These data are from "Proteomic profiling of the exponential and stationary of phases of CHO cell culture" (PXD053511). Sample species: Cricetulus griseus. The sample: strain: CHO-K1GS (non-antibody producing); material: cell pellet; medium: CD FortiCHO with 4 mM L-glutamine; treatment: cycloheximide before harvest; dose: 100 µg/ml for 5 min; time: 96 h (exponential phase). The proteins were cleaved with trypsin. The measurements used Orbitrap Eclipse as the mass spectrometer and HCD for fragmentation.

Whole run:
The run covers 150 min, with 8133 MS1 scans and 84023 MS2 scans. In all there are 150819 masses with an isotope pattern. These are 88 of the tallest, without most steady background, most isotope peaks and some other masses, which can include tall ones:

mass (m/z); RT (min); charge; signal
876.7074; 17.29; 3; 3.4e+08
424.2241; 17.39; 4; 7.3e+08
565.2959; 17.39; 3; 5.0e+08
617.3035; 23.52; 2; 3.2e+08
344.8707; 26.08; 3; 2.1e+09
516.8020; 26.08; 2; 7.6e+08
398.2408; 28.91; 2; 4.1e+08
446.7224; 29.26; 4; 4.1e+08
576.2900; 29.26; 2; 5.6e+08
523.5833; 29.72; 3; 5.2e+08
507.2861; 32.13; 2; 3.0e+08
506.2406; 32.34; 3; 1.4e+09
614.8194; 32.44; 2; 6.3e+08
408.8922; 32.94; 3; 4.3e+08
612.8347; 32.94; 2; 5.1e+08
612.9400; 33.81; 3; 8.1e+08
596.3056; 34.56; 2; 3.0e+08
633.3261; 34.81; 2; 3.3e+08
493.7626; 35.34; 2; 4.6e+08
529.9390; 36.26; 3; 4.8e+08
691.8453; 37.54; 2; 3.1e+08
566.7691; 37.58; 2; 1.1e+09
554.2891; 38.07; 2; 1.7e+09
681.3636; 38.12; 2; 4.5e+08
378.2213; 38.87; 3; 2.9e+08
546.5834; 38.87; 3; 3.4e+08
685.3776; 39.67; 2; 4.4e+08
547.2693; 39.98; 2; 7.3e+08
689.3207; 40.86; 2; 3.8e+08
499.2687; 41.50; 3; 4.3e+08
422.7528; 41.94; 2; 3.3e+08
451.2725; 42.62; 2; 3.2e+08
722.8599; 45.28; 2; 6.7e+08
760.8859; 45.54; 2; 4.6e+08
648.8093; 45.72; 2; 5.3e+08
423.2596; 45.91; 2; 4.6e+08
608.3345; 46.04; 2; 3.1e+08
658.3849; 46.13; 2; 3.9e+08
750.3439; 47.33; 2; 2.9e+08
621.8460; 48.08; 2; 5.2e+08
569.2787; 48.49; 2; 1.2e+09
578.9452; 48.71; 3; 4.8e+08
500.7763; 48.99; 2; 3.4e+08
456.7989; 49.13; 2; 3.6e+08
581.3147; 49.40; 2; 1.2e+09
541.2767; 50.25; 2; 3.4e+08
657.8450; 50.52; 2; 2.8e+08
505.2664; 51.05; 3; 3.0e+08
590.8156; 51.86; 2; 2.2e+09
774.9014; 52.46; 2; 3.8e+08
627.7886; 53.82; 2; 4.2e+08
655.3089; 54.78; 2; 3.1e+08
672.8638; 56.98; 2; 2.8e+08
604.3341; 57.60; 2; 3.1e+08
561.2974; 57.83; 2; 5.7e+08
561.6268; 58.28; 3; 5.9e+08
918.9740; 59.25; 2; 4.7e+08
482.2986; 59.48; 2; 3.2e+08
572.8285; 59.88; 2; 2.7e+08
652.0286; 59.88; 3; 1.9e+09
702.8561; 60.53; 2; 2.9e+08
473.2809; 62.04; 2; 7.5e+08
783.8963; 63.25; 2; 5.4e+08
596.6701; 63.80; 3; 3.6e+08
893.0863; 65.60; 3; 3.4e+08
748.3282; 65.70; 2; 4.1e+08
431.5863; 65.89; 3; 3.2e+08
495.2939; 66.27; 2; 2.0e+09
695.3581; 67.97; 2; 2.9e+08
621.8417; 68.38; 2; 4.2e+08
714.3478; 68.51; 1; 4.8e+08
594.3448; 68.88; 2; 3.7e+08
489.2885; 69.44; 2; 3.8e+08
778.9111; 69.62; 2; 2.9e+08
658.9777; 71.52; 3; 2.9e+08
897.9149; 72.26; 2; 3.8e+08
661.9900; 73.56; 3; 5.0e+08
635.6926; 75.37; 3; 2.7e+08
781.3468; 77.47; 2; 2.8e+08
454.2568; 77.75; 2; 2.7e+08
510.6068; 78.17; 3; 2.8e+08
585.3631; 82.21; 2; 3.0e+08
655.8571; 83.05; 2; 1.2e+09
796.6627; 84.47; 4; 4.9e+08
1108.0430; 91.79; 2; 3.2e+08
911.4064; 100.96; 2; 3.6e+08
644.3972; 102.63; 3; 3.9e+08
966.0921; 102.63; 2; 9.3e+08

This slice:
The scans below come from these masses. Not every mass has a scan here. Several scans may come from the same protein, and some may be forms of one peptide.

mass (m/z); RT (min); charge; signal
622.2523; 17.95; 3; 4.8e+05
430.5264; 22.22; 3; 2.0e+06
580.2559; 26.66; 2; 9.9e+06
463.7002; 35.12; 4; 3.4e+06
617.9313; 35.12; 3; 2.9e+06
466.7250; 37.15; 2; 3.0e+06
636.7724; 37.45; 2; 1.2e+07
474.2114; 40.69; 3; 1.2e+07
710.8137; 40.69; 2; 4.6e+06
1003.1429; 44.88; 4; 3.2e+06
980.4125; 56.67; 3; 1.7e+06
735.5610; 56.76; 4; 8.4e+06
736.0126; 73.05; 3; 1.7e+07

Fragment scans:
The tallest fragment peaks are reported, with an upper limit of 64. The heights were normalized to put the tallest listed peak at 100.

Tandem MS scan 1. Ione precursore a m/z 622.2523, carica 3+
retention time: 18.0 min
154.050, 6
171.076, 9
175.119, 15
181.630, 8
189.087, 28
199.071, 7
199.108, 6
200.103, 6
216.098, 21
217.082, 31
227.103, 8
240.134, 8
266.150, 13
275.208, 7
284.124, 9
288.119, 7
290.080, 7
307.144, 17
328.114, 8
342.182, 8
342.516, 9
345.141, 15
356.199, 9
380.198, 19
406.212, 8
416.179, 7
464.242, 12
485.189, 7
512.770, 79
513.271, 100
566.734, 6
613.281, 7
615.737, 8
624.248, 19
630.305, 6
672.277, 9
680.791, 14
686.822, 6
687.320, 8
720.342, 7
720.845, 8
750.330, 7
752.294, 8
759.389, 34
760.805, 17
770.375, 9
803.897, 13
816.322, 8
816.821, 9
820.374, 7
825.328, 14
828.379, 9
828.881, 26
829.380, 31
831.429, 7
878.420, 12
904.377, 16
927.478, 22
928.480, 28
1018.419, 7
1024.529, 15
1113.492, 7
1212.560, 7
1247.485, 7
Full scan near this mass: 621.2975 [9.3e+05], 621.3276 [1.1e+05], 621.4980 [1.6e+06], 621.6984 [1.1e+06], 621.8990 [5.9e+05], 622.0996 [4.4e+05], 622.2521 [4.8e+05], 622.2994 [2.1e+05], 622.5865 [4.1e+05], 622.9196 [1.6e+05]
Proposed peptide: TNEC[Carbamidomethyl]LDNNGGC[Carbamidomethyl]SHVC[Carbamidomethyl]K
Probability correct: 0.99
Fragment assignments:
y_2+	307.144
y_3+	406.212
y_5+	630.305
y_8+	904.377
y_9+	1018.419
y_10++	566.734
y_11+	1247.485
y_11++	624.248
y_12++	680.791
y_13++	760.805
y_14++	825.328
b_2+	216.098
b_3+	345.141
y_5-NH3+	613.281
y_11-NH3++	615.737
y_12-NH3++	672.277
y_13-NH3++	752.294
y_14-H2O++	816.322
y_14-NH3++	816.821
b_2-NH3+	199.071
b_3-NH3+	328.114

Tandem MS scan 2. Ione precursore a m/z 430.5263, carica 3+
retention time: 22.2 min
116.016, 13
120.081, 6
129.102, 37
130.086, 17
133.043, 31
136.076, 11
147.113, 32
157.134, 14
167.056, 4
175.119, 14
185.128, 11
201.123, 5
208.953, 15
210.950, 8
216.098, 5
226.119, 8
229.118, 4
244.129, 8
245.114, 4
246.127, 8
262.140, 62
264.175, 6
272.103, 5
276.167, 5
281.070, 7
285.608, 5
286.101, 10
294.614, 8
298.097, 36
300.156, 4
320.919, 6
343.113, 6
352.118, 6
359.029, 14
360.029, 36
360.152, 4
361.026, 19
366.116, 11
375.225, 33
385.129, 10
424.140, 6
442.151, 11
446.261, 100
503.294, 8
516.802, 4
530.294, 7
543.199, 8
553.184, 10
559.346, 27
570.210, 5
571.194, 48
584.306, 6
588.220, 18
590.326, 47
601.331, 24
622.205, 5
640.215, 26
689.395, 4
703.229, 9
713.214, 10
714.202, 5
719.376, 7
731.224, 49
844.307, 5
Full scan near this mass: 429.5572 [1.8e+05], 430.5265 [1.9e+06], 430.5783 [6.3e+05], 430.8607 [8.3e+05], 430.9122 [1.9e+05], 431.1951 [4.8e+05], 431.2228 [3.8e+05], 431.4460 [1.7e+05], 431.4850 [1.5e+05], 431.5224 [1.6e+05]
Proposed peptide: C[Carbamidomethyl]HSGEC[Carbamidomethyl]IALDK
Probability correct: 0.99
Fragment assignments:
y_1+	147.113
y_2+	262.140
y_3+	375.225
y_4+	446.261
y_5+	559.346
y_6+	719.376
b_2+	298.097
b_3+	385.129
b_4+	442.151
b_5+	571.194
b_5++	286.101
b_6+	731.224
b_6++	366.116
b_7+	844.307
y_1-H2O+	129.102
y_1-NH3+	130.086
y_2-H2O+	244.129
y_2-NH3+	245.114
b_4-H2O+	424.140
b_5-H2O+	553.184
b_6-H2O+	713.214
a_1+	133.043
a_5+	543.199
a_6+	703.229
internal IA-CO	157.134
internal IA	185.128
internal LD-CO	201.123
internal LD	229.118
internal ALD	300.156
Another precursor seems to contribute: KLSSNAVSQVTR (3+, m/z 430.58): y_1+ 175.119, y_2+ 276.167, y_4+ 503.294, b_5+ 530.294, y_5+ 590.326, b_6+ 601.331, y_6+ 689.395

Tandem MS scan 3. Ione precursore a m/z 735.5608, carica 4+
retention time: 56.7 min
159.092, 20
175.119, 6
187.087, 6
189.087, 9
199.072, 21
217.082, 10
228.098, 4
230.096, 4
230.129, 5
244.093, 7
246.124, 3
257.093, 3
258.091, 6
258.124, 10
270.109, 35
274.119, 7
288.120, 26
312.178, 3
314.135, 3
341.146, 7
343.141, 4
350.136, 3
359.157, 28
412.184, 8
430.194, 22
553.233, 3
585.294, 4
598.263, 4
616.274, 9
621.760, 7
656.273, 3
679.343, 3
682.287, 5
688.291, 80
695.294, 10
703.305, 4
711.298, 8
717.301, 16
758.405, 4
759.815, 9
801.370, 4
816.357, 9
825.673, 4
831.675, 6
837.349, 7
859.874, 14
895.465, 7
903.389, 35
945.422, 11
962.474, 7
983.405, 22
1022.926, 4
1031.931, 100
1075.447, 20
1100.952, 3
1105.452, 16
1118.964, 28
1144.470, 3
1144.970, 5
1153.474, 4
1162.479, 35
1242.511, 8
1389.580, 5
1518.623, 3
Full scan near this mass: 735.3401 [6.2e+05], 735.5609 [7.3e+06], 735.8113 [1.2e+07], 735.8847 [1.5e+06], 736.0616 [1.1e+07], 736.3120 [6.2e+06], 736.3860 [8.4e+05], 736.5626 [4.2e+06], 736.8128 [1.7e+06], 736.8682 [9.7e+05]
Proposed peptide: DTAAAWSSSPC[Carbamidomethyl]SSLEFHC[Carbamidomethyl]GSSEC[Carbamidomethyl]IHR
Probability correct: 0.99
Fragment assignments:
y_1+	175.119
y_2+	312.178
y_4+	585.294
y_6+	801.370
y_8+	945.422
y_9+	1105.452
y_9++	553.233
y_10+	1242.511
y_10++	621.760
y_11+	1389.580
y_11++	695.294
y_12+	1518.623
y_12++	759.815
y_13++	816.357
y_14++	859.874
y_15++	903.389
y_16++	983.405
y_17++	1031.931
y_17+++	688.291
y_18++	1075.447
y_18+++	717.301
y_19++	1118.964
y_20++	1162.479
y_21+++	837.349
b_2+	217.082
b_3+	288.120
b_4+	359.157
b_5+	430.194
b_6+	616.274
b_7+	703.305
y_17-H2O++	1022.926
y_20-H2O++	1153.474
b_2-H2O+	199.072
b_3-H2O+	270.109
b_4-H2O+	341.146
b_5-H2O+	412.184
b_6-H2O+	598.263
a_2+	189.087
internal PC[Carbamidomethyl]-CO	230.096
internal AW-CO	230.129
internal WS-CO	246.124
internal PC[Carbamidomethyl]	258.091
internal AW	258.124
internal WS	274.119
imm(W)	159.092

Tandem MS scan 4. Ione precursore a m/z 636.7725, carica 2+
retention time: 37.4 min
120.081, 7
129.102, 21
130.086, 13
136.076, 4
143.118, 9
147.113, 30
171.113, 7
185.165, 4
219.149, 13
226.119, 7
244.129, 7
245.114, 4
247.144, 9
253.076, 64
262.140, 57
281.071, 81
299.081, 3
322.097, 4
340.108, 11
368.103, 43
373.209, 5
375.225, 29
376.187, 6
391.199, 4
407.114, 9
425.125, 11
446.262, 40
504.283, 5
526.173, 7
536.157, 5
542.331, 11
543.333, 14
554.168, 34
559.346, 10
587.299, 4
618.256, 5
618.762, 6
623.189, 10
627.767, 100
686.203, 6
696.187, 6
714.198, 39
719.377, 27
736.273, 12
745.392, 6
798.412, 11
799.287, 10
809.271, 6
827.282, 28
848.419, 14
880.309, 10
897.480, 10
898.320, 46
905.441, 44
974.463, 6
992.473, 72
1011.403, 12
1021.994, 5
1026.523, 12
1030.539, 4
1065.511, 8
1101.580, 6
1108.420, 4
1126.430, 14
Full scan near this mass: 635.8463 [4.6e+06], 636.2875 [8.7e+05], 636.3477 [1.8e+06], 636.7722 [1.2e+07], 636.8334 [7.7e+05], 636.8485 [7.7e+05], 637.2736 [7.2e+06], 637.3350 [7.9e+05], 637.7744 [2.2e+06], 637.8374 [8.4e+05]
Against scan 2, the neutral mass is about 17.03 Da lighter. Shared peaks include that scan's y_1+, y_2+, y_3+, y_4+, y_5+ and y_6+. Moved by the same mass: scan 2's b_2+ to 281.071, b_3+ to 368.103, b_4+ to 425.125, b_5+ to 554.168, b_6+ to 714.198.
Proposed peptide: C[Pyro-carbamidomethyl]HSGEC[Carbamidomethyl]IALDK
Probability correct: 0.75
Fragment assignments:
y_1+	147.113
y_2+	262.140
y_3+	375.225
y_4+	446.262
y_5+	559.346
y_6+	719.377
y_7+	848.419
y_8+	905.441
y_9+	992.473
b_2+	281.071
b_3+	368.103
b_4+	425.125
b_5+	554.168
b_6+	714.198
b_7+	827.282
b_8+	898.320
b_9+	1011.403
b_10+	1126.430
y_1-H2O+	129.102
y_1-NH3+	130.086
y_2-H2O+	244.129
y_2-NH3+	245.114
y_9-H2O+	974.463
b_4-H2O+	407.114
b_5-H2O+	536.157
b_6-H2O+	696.187
b_7-H2O+	809.271
b_8-H2O+	880.309
b_10-H2O+	1108.420
a_2+	253.076
a_3+	340.108
a_5+	526.173
a_6+	686.203
a_7+	799.287
precursor-H2O++	627.767

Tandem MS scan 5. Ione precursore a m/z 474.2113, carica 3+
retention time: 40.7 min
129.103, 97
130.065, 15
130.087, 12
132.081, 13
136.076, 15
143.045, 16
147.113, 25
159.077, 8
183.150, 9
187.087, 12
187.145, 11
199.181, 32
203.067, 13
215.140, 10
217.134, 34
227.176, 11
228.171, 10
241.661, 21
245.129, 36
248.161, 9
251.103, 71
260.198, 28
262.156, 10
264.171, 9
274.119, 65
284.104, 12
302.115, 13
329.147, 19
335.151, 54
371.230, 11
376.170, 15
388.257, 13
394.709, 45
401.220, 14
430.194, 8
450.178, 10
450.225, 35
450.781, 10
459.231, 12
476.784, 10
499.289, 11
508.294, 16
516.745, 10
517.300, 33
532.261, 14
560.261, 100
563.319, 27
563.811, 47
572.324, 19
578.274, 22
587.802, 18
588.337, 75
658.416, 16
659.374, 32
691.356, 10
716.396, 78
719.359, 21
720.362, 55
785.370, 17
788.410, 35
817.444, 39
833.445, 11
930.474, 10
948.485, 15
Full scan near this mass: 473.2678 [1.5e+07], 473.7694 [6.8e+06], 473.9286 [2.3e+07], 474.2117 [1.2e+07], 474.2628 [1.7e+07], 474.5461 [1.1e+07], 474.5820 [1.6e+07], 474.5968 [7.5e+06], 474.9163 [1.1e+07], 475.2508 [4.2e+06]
Proposed peptide: DWSDEPIKDC[Carbamidomethyl]R
Probability correct: 0.99
Fragment assignments:
y_2+	335.151
y_3+	450.178
y_4+	578.274
y_5+	691.356
y_6+	788.410
y_6++	394.709
y_7++	459.231
y_8++	516.745
y_9++	560.261
b_2+	302.115
y_7-H2O++	450.225
b_2-H2O+	284.104
a_2+	274.119
Another precursor seems to contribute: VKPFMTGAAEQIK (3+, m/z 473.93): y_1+ 147.113, b_2+ 228.171, y_2+ 260.198, y_3+ 388.257, y_4+ 517.300, y_5+ 588.337, y_6+ 659.374, y_7+ 716.396, y_8+ 817.444, y_9+ 948.485

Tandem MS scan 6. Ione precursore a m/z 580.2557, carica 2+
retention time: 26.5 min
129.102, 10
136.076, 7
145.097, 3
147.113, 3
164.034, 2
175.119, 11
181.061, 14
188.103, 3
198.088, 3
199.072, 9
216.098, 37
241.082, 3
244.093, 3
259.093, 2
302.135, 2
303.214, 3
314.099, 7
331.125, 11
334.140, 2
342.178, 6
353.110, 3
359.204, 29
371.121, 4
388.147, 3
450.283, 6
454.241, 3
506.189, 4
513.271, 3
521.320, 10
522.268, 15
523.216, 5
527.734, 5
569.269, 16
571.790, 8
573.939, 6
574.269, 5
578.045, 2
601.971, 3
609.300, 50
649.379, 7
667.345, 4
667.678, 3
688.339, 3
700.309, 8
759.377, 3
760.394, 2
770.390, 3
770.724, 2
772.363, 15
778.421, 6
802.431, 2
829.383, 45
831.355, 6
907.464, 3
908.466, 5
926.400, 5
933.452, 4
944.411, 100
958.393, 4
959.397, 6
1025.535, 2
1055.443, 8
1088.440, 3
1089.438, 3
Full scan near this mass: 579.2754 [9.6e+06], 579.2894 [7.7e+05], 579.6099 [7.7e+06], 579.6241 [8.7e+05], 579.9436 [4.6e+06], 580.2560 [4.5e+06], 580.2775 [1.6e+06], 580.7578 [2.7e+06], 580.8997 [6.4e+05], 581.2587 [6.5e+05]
Proposed peptide: SQDGYSYPSR
Probability correct: 0.99
Fragment assignments:
y_1+	175.119
y_3+	359.204
y_4+	522.268
y_5+	609.300
y_6+	772.363
y_7+	829.383
y_8+	944.411
b_2+	216.098
b_3+	331.125
b_4+	388.147
y_3-NH3+	342.178
y_8-H2O+	926.400
y_9-NH3+	1055.443
y_9-H2O++	527.734
b_2-H2O+	198.088
b_2-NH3+	199.072
b_3-NH3+	314.099
b_4-NH3+	371.121
a_2+	188.103
internal QD	244.093
imm(Y)	136.076
Another precursor seems to contribute: RPAEDMEEEQAFKR (3+, m/z 579.28): y_2+ 303.214, y_3+ 450.283, b_4+ 454.241, y_4+ 521.320, b_5+ 569.269, y_5+ 649.379, b_6+ 700.309, y_6+ 778.421, y_7+ 907.464, b_8+ 958.393

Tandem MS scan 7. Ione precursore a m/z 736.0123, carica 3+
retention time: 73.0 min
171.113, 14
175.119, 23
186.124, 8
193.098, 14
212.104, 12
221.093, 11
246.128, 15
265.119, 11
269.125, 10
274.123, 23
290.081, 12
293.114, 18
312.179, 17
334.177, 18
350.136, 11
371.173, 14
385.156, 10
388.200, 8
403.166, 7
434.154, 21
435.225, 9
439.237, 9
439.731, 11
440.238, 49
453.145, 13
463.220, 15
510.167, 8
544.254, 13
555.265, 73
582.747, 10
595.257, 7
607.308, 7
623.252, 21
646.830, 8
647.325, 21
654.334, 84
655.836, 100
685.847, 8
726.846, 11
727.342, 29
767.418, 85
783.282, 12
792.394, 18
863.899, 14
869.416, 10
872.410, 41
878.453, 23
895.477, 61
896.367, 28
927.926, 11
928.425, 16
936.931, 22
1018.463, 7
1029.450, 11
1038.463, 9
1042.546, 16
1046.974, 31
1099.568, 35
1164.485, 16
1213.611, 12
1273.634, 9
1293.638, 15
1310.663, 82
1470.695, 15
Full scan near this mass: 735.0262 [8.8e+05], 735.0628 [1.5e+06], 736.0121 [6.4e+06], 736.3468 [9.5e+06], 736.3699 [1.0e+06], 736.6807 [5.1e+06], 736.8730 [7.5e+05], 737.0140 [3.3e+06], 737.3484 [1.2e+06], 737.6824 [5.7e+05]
Proposed peptide: IGYEC[Carbamidomethyl]LC[Carbamidomethyl]PNGFQLVDQHR
Probability correct: 0.99
Fragment assignments:
y_1+	175.119
y_2+	312.179
y_3+	440.238
y_4+	555.265
y_5+	654.334
y_6+	767.418
y_7+	895.477
y_8+	1042.546
y_9+	1099.568
y_10+	1213.611
y_10++	607.308
y_11+	1310.663
y_11++	655.836
y_12+	1470.695
y_13++	792.394
y_14++	872.410
y_15++	936.931
y_16++	1018.463
y_17++	1046.974
b_2+	171.113
b_3+	334.177
b_4+	463.220
b_5+	623.252
b_7+	896.367
b_10+	1164.485
y_7-NH3+	878.453
y_7-H2O++	439.237
y_7-NH3++	439.731
y_11-NH3+	1293.638
y_11-H2O++	646.830
y_11-NH3++	647.325
y_12-H2O++	726.846
y_12-NH3++	727.342
y_14-NH3++	863.899
y_15-H2O++	927.926
y_15-NH3++	928.425
y_17-NH3++	1038.463
a_4+	435.225
a_5+	595.257
internal GY-CO	193.098
internal PN	212.104
internal GY	221.093
internal C[Carbamidomethyl]L-CO	246.128
internal YE-CO	265.119
internal PNG	269.125
internal C[Carbamidomethyl]L	274.123
internal EC[Carbamidomethyl]	290.081
internal YE	293.114
internal GYE	350.136
internal LC[Carbamidomethyl]P	371.173
internal EC[Carbamidomethyl]L-H2O	385.156
internal EC[Carbamidomethyl]L	403.166
internal C[Carbamidomethyl]LC[Carbamidomethyl]	434.154
internal YEC[Carbamidomethyl]	453.145
internal GYEC[Carbamidomethyl]	510.167
internal PNGFQ	544.254

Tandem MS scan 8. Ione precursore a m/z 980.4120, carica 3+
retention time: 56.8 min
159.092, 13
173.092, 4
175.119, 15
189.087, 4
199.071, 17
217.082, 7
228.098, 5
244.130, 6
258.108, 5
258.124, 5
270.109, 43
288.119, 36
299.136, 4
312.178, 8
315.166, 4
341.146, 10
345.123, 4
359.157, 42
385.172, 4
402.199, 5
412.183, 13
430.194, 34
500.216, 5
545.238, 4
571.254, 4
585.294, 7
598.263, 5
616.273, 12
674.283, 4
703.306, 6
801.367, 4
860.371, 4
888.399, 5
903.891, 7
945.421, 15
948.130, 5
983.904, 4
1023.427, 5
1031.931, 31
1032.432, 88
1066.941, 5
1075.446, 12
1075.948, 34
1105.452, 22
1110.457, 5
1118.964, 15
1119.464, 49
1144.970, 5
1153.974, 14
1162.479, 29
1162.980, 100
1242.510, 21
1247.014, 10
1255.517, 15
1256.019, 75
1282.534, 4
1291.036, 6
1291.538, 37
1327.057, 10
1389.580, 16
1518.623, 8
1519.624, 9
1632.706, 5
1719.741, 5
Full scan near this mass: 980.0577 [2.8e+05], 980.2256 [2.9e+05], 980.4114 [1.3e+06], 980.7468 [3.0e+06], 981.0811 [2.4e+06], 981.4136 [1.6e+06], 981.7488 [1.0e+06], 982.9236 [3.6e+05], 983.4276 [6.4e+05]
The same neutral mass as scan 3, in a different charge state and at about the same time. Recurring here: that scan's y_9+, y_10+, y_11+, y_12+, y_17++, y_18++, y_19++ and y_20++.
Proposed peptide: DTAAAWSSSPC[Carbamidomethyl]SSLEFHC[Carbamidomethyl]GSSEC[Carbamidomethyl]IHR
Probability correct: 0.99
Fragment assignments:
y_1+	175.119
y_2+	312.178
y_4+	585.294
y_6+	801.367
y_7+	888.399
y_8+	945.421
y_9+	1105.452
y_10+	1242.510
y_11+	1389.580
y_12+	1518.623
y_17++	1031.931
y_18++	1075.446
y_19++	1118.964
y_20++	1162.479
y_21++	1255.517
y_22++	1291.036
b_2+	217.082
b_3+	288.119
b_4+	359.157
b_5+	430.194
b_6+	616.273
b_7+	703.306
y_18-NH3++	1066.941
y_19-NH3++	1110.457
y_20-NH3++	1153.974
y_21-NH3++	1247.014
y_22-NH3++	1282.534
b_2-H2O+	199.071
b_3-H2O+	270.109
b_4-H2O+	341.146
b_5-H2O+	412.183
b_6-H2O+	598.263
a_2+	189.087
a_5+	402.199
internal TA	173.092
internal TAA	244.130
internal AW	258.124
internal TAAA	315.166
internal SPC[Carbamidomethyl]	345.123
internal PC[Carbamidomethyl]SSL	545.238
internal PC[Carbamidomethyl]SSLE	674.283
imm(W)	159.092
y_12+ isotope	1519.624

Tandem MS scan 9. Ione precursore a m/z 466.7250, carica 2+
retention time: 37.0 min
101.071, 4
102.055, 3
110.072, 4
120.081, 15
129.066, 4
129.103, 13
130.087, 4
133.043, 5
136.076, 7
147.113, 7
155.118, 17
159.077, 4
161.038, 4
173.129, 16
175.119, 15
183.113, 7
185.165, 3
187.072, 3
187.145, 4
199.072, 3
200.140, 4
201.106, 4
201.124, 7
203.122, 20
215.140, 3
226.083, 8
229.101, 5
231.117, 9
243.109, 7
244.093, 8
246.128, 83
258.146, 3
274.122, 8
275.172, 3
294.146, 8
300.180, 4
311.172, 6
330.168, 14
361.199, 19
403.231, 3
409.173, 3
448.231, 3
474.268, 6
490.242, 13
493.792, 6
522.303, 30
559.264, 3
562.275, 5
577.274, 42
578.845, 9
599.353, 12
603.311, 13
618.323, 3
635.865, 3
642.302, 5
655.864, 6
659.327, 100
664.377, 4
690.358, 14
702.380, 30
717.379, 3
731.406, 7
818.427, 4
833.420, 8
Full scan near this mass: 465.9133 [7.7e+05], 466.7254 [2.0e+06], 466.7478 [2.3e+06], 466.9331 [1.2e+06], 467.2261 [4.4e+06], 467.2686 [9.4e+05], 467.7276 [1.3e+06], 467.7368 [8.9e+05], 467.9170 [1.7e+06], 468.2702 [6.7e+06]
Proposed peptide: C[Carbamidomethyl]IPNSWR
Probability correct: 0.99
Fragment assignments:
y_1+	175.119
y_2+	361.199
y_3+	448.231
y_4+	562.275
y_5+	659.327
y_5++	330.168
b_2+	274.122
y_5-NH3+	642.302
a_1+	133.043
a_2+	246.128

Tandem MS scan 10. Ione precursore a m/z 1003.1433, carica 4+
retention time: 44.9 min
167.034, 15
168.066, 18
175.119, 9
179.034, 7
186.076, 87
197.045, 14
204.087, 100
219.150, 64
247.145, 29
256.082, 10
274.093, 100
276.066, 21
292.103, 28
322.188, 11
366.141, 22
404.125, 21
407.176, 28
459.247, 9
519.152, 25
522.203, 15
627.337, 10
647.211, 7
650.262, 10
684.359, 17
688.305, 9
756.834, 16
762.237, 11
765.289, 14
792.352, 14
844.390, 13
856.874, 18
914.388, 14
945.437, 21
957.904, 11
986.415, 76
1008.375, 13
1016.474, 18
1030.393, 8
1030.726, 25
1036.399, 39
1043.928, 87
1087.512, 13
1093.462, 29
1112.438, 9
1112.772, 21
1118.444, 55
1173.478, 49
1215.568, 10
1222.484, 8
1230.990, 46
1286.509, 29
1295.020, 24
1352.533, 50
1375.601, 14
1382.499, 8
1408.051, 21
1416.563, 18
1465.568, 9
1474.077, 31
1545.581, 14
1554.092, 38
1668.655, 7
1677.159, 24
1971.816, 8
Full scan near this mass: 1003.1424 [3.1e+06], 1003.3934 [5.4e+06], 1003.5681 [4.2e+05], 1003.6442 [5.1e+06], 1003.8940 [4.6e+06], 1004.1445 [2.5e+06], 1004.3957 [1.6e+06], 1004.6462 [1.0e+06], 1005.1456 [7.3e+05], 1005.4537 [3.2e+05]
Proposed peptide: FVC[Carbamidomethyl]DQDQDC[Carbamidomethyl]VDGSDEAHC[Carbamidomethyl]QAATC[Carbamidomethyl]GPAHFR with O-linked sugar of composition HexNAc1Hex1NeuAc1 (+656.228 Da) (unlocalised)
Probability correct: 0.90
Fragment assignments:
y_1+	175.119
y_2+	322.188
y_3+	459.247
y_5+	627.337
y_6+	684.359
y_7+	844.390
y_8+	945.437
y_9+	1016.474
y_10+	1087.512
y_11+	1215.568
y_12+	1375.601
y_12++	688.305
y_13++	756.834
y_14++	792.352
y_15++	856.874
y_16++	914.388
y_17++	957.904
y_18+	1971.816
y_18++	986.415
y_19++	1043.928
y_20++	1093.462
y_21++	1173.478
y_22++	1230.990
y_23++	1295.020
y_24++	1352.533
y_25++	1416.563
y_26++	1474.077
y_27++	1554.092
y_27+++	1036.399
b_2+	247.145
b_3+	407.176
b_4+	522.203
b_5+	650.262
b_6+	765.289
b_8+	1008.375
b_11+	1382.499
y_22-NH3++	1222.484
y_23-NH3++	1286.509
y_25-NH3++	1408.051
y_26-NH3++	1465.568
y_27-NH3++	1545.581
a_2+	219.150
oxonium HexNAc-2H2O	168.066
oxonium HexNAc-H2O	186.076
oxonium HexNAc	204.087
oxonium NeuAc-H2O	274.093
oxonium NeuAc	292.103
oxonium HexHexNAc	366.141
Y0+++	1118.444
Y0++	1677.159
internal C[Carbamidomethyl]D	276.066
internal C[Carbamidomethyl]DQ	404.125
internal C[Carbamidomethyl]DQD	519.152

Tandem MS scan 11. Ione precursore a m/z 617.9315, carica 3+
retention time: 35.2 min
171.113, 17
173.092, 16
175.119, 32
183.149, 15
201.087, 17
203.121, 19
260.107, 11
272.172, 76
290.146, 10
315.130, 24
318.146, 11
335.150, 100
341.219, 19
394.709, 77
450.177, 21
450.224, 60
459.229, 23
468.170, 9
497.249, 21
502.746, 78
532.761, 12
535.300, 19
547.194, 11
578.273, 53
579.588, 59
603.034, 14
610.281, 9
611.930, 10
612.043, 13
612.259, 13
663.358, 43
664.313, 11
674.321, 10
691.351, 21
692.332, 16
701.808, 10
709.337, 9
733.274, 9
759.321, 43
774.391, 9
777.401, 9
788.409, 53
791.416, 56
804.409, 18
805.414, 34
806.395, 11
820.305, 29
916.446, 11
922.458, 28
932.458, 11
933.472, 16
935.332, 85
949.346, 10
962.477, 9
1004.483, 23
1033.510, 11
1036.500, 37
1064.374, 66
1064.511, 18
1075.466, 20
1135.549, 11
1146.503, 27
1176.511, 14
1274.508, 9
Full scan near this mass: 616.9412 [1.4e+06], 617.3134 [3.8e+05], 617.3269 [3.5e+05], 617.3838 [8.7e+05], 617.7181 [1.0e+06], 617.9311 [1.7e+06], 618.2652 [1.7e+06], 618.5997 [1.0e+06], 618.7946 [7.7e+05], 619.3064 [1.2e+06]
Relative to scan 5, the neutral mass is about 431.16 Da heavier. The peaks in common include scan 5's y_2+, y_3+, y_4+, y_5+, y_6+, y_6++ and y_7++. Moved by the same mass: scan 5's b_2+ to 733.274 (b_5+ here).
Proposed peptide: DC[Carbamidomethyl]RDWSDEPIKDC[Carbamidomethyl]R
Probability correct: 0.99
Fragment assignments:
y_1+	175.119
y_2+	335.150
y_3+	450.177
y_4+	578.273
y_5+	691.351
y_6+	788.409
y_6++	394.709
y_7++	459.229
y_13+++	579.588
b_4+	547.194
b_5+	733.274
b_6+	820.305
b_7+	935.332
b_7++	468.170
b_8+	1064.374
b_10+	1274.508
b_11++	701.808
b_12++	759.321
y_7-H2O++	450.224
precursor-H2O+++	611.930
precursor-NH3+++	612.259

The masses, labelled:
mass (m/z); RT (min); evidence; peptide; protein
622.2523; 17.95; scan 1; TNEC[Carbamidomethyl]LDNNGGC[Carbamidomethyl]SHVC[Carbamidomethyl]K; LDLR
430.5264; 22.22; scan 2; C[Carbamidomethyl]HSGEC[Carbamidomethyl]IALDK; LDLR
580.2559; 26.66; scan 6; SQDGYSYPSR; a variant or close relative of LDLR
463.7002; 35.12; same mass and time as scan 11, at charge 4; DC[Carbamidomethyl]RDWSDEPIKDC[Carbamidomethyl]R; LDLR
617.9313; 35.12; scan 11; DC[Carbamidomethyl]RDWSDEPIKDC[Carbamidomethyl]R; LDLR
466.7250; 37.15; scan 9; C[Carbamidomethyl]IPNSWR; LDLR
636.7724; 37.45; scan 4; C[Pyro-carbamidomethyl]HSGEC[Carbamidomethyl]IALDK (uncertain); LDLR, if the peptide is right
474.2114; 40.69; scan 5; DWSDEPIKDC[Carbamidomethyl]R; LDLR
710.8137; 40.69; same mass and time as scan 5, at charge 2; DWSDEPIKDC[Carbamidomethyl]R; LDLR
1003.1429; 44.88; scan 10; FVC[Carbamidomethyl]DQDQDC[Carbamidomethyl]VDGSDEAHC[Carbamidomethyl]QAATC[Carbamidomethyl]GPAHFR with O-linked sugar of composition HexNAc1Hex1NeuAc1 (+656.228 Da); the site is not settled; LDLR
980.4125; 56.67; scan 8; DTAAAWSSSPC[Carbamidomethyl]SSLEFHC[Carbamidomethyl]GSSEC[Carbamidomethyl]IHR; LDLR
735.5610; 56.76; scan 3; DTAAAWSSSPC[Carbamidomethyl]SSLEFHC[Carbamidomethyl]GSSEC[Carbamidomethyl]IHR; LDLR
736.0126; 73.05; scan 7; IGYEC[Carbamidomethyl]LC[Carbamidomethyl]PNGFQLVDQHR; LDLR

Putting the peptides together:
- Scans 1, 2, 3, 5, 6, 7, 8, 9, 10 and 11: 9 peptides of Low-density lipoprotein receptor (LDLR, P35950) or of its close relatives. Scan 4 may belong here too.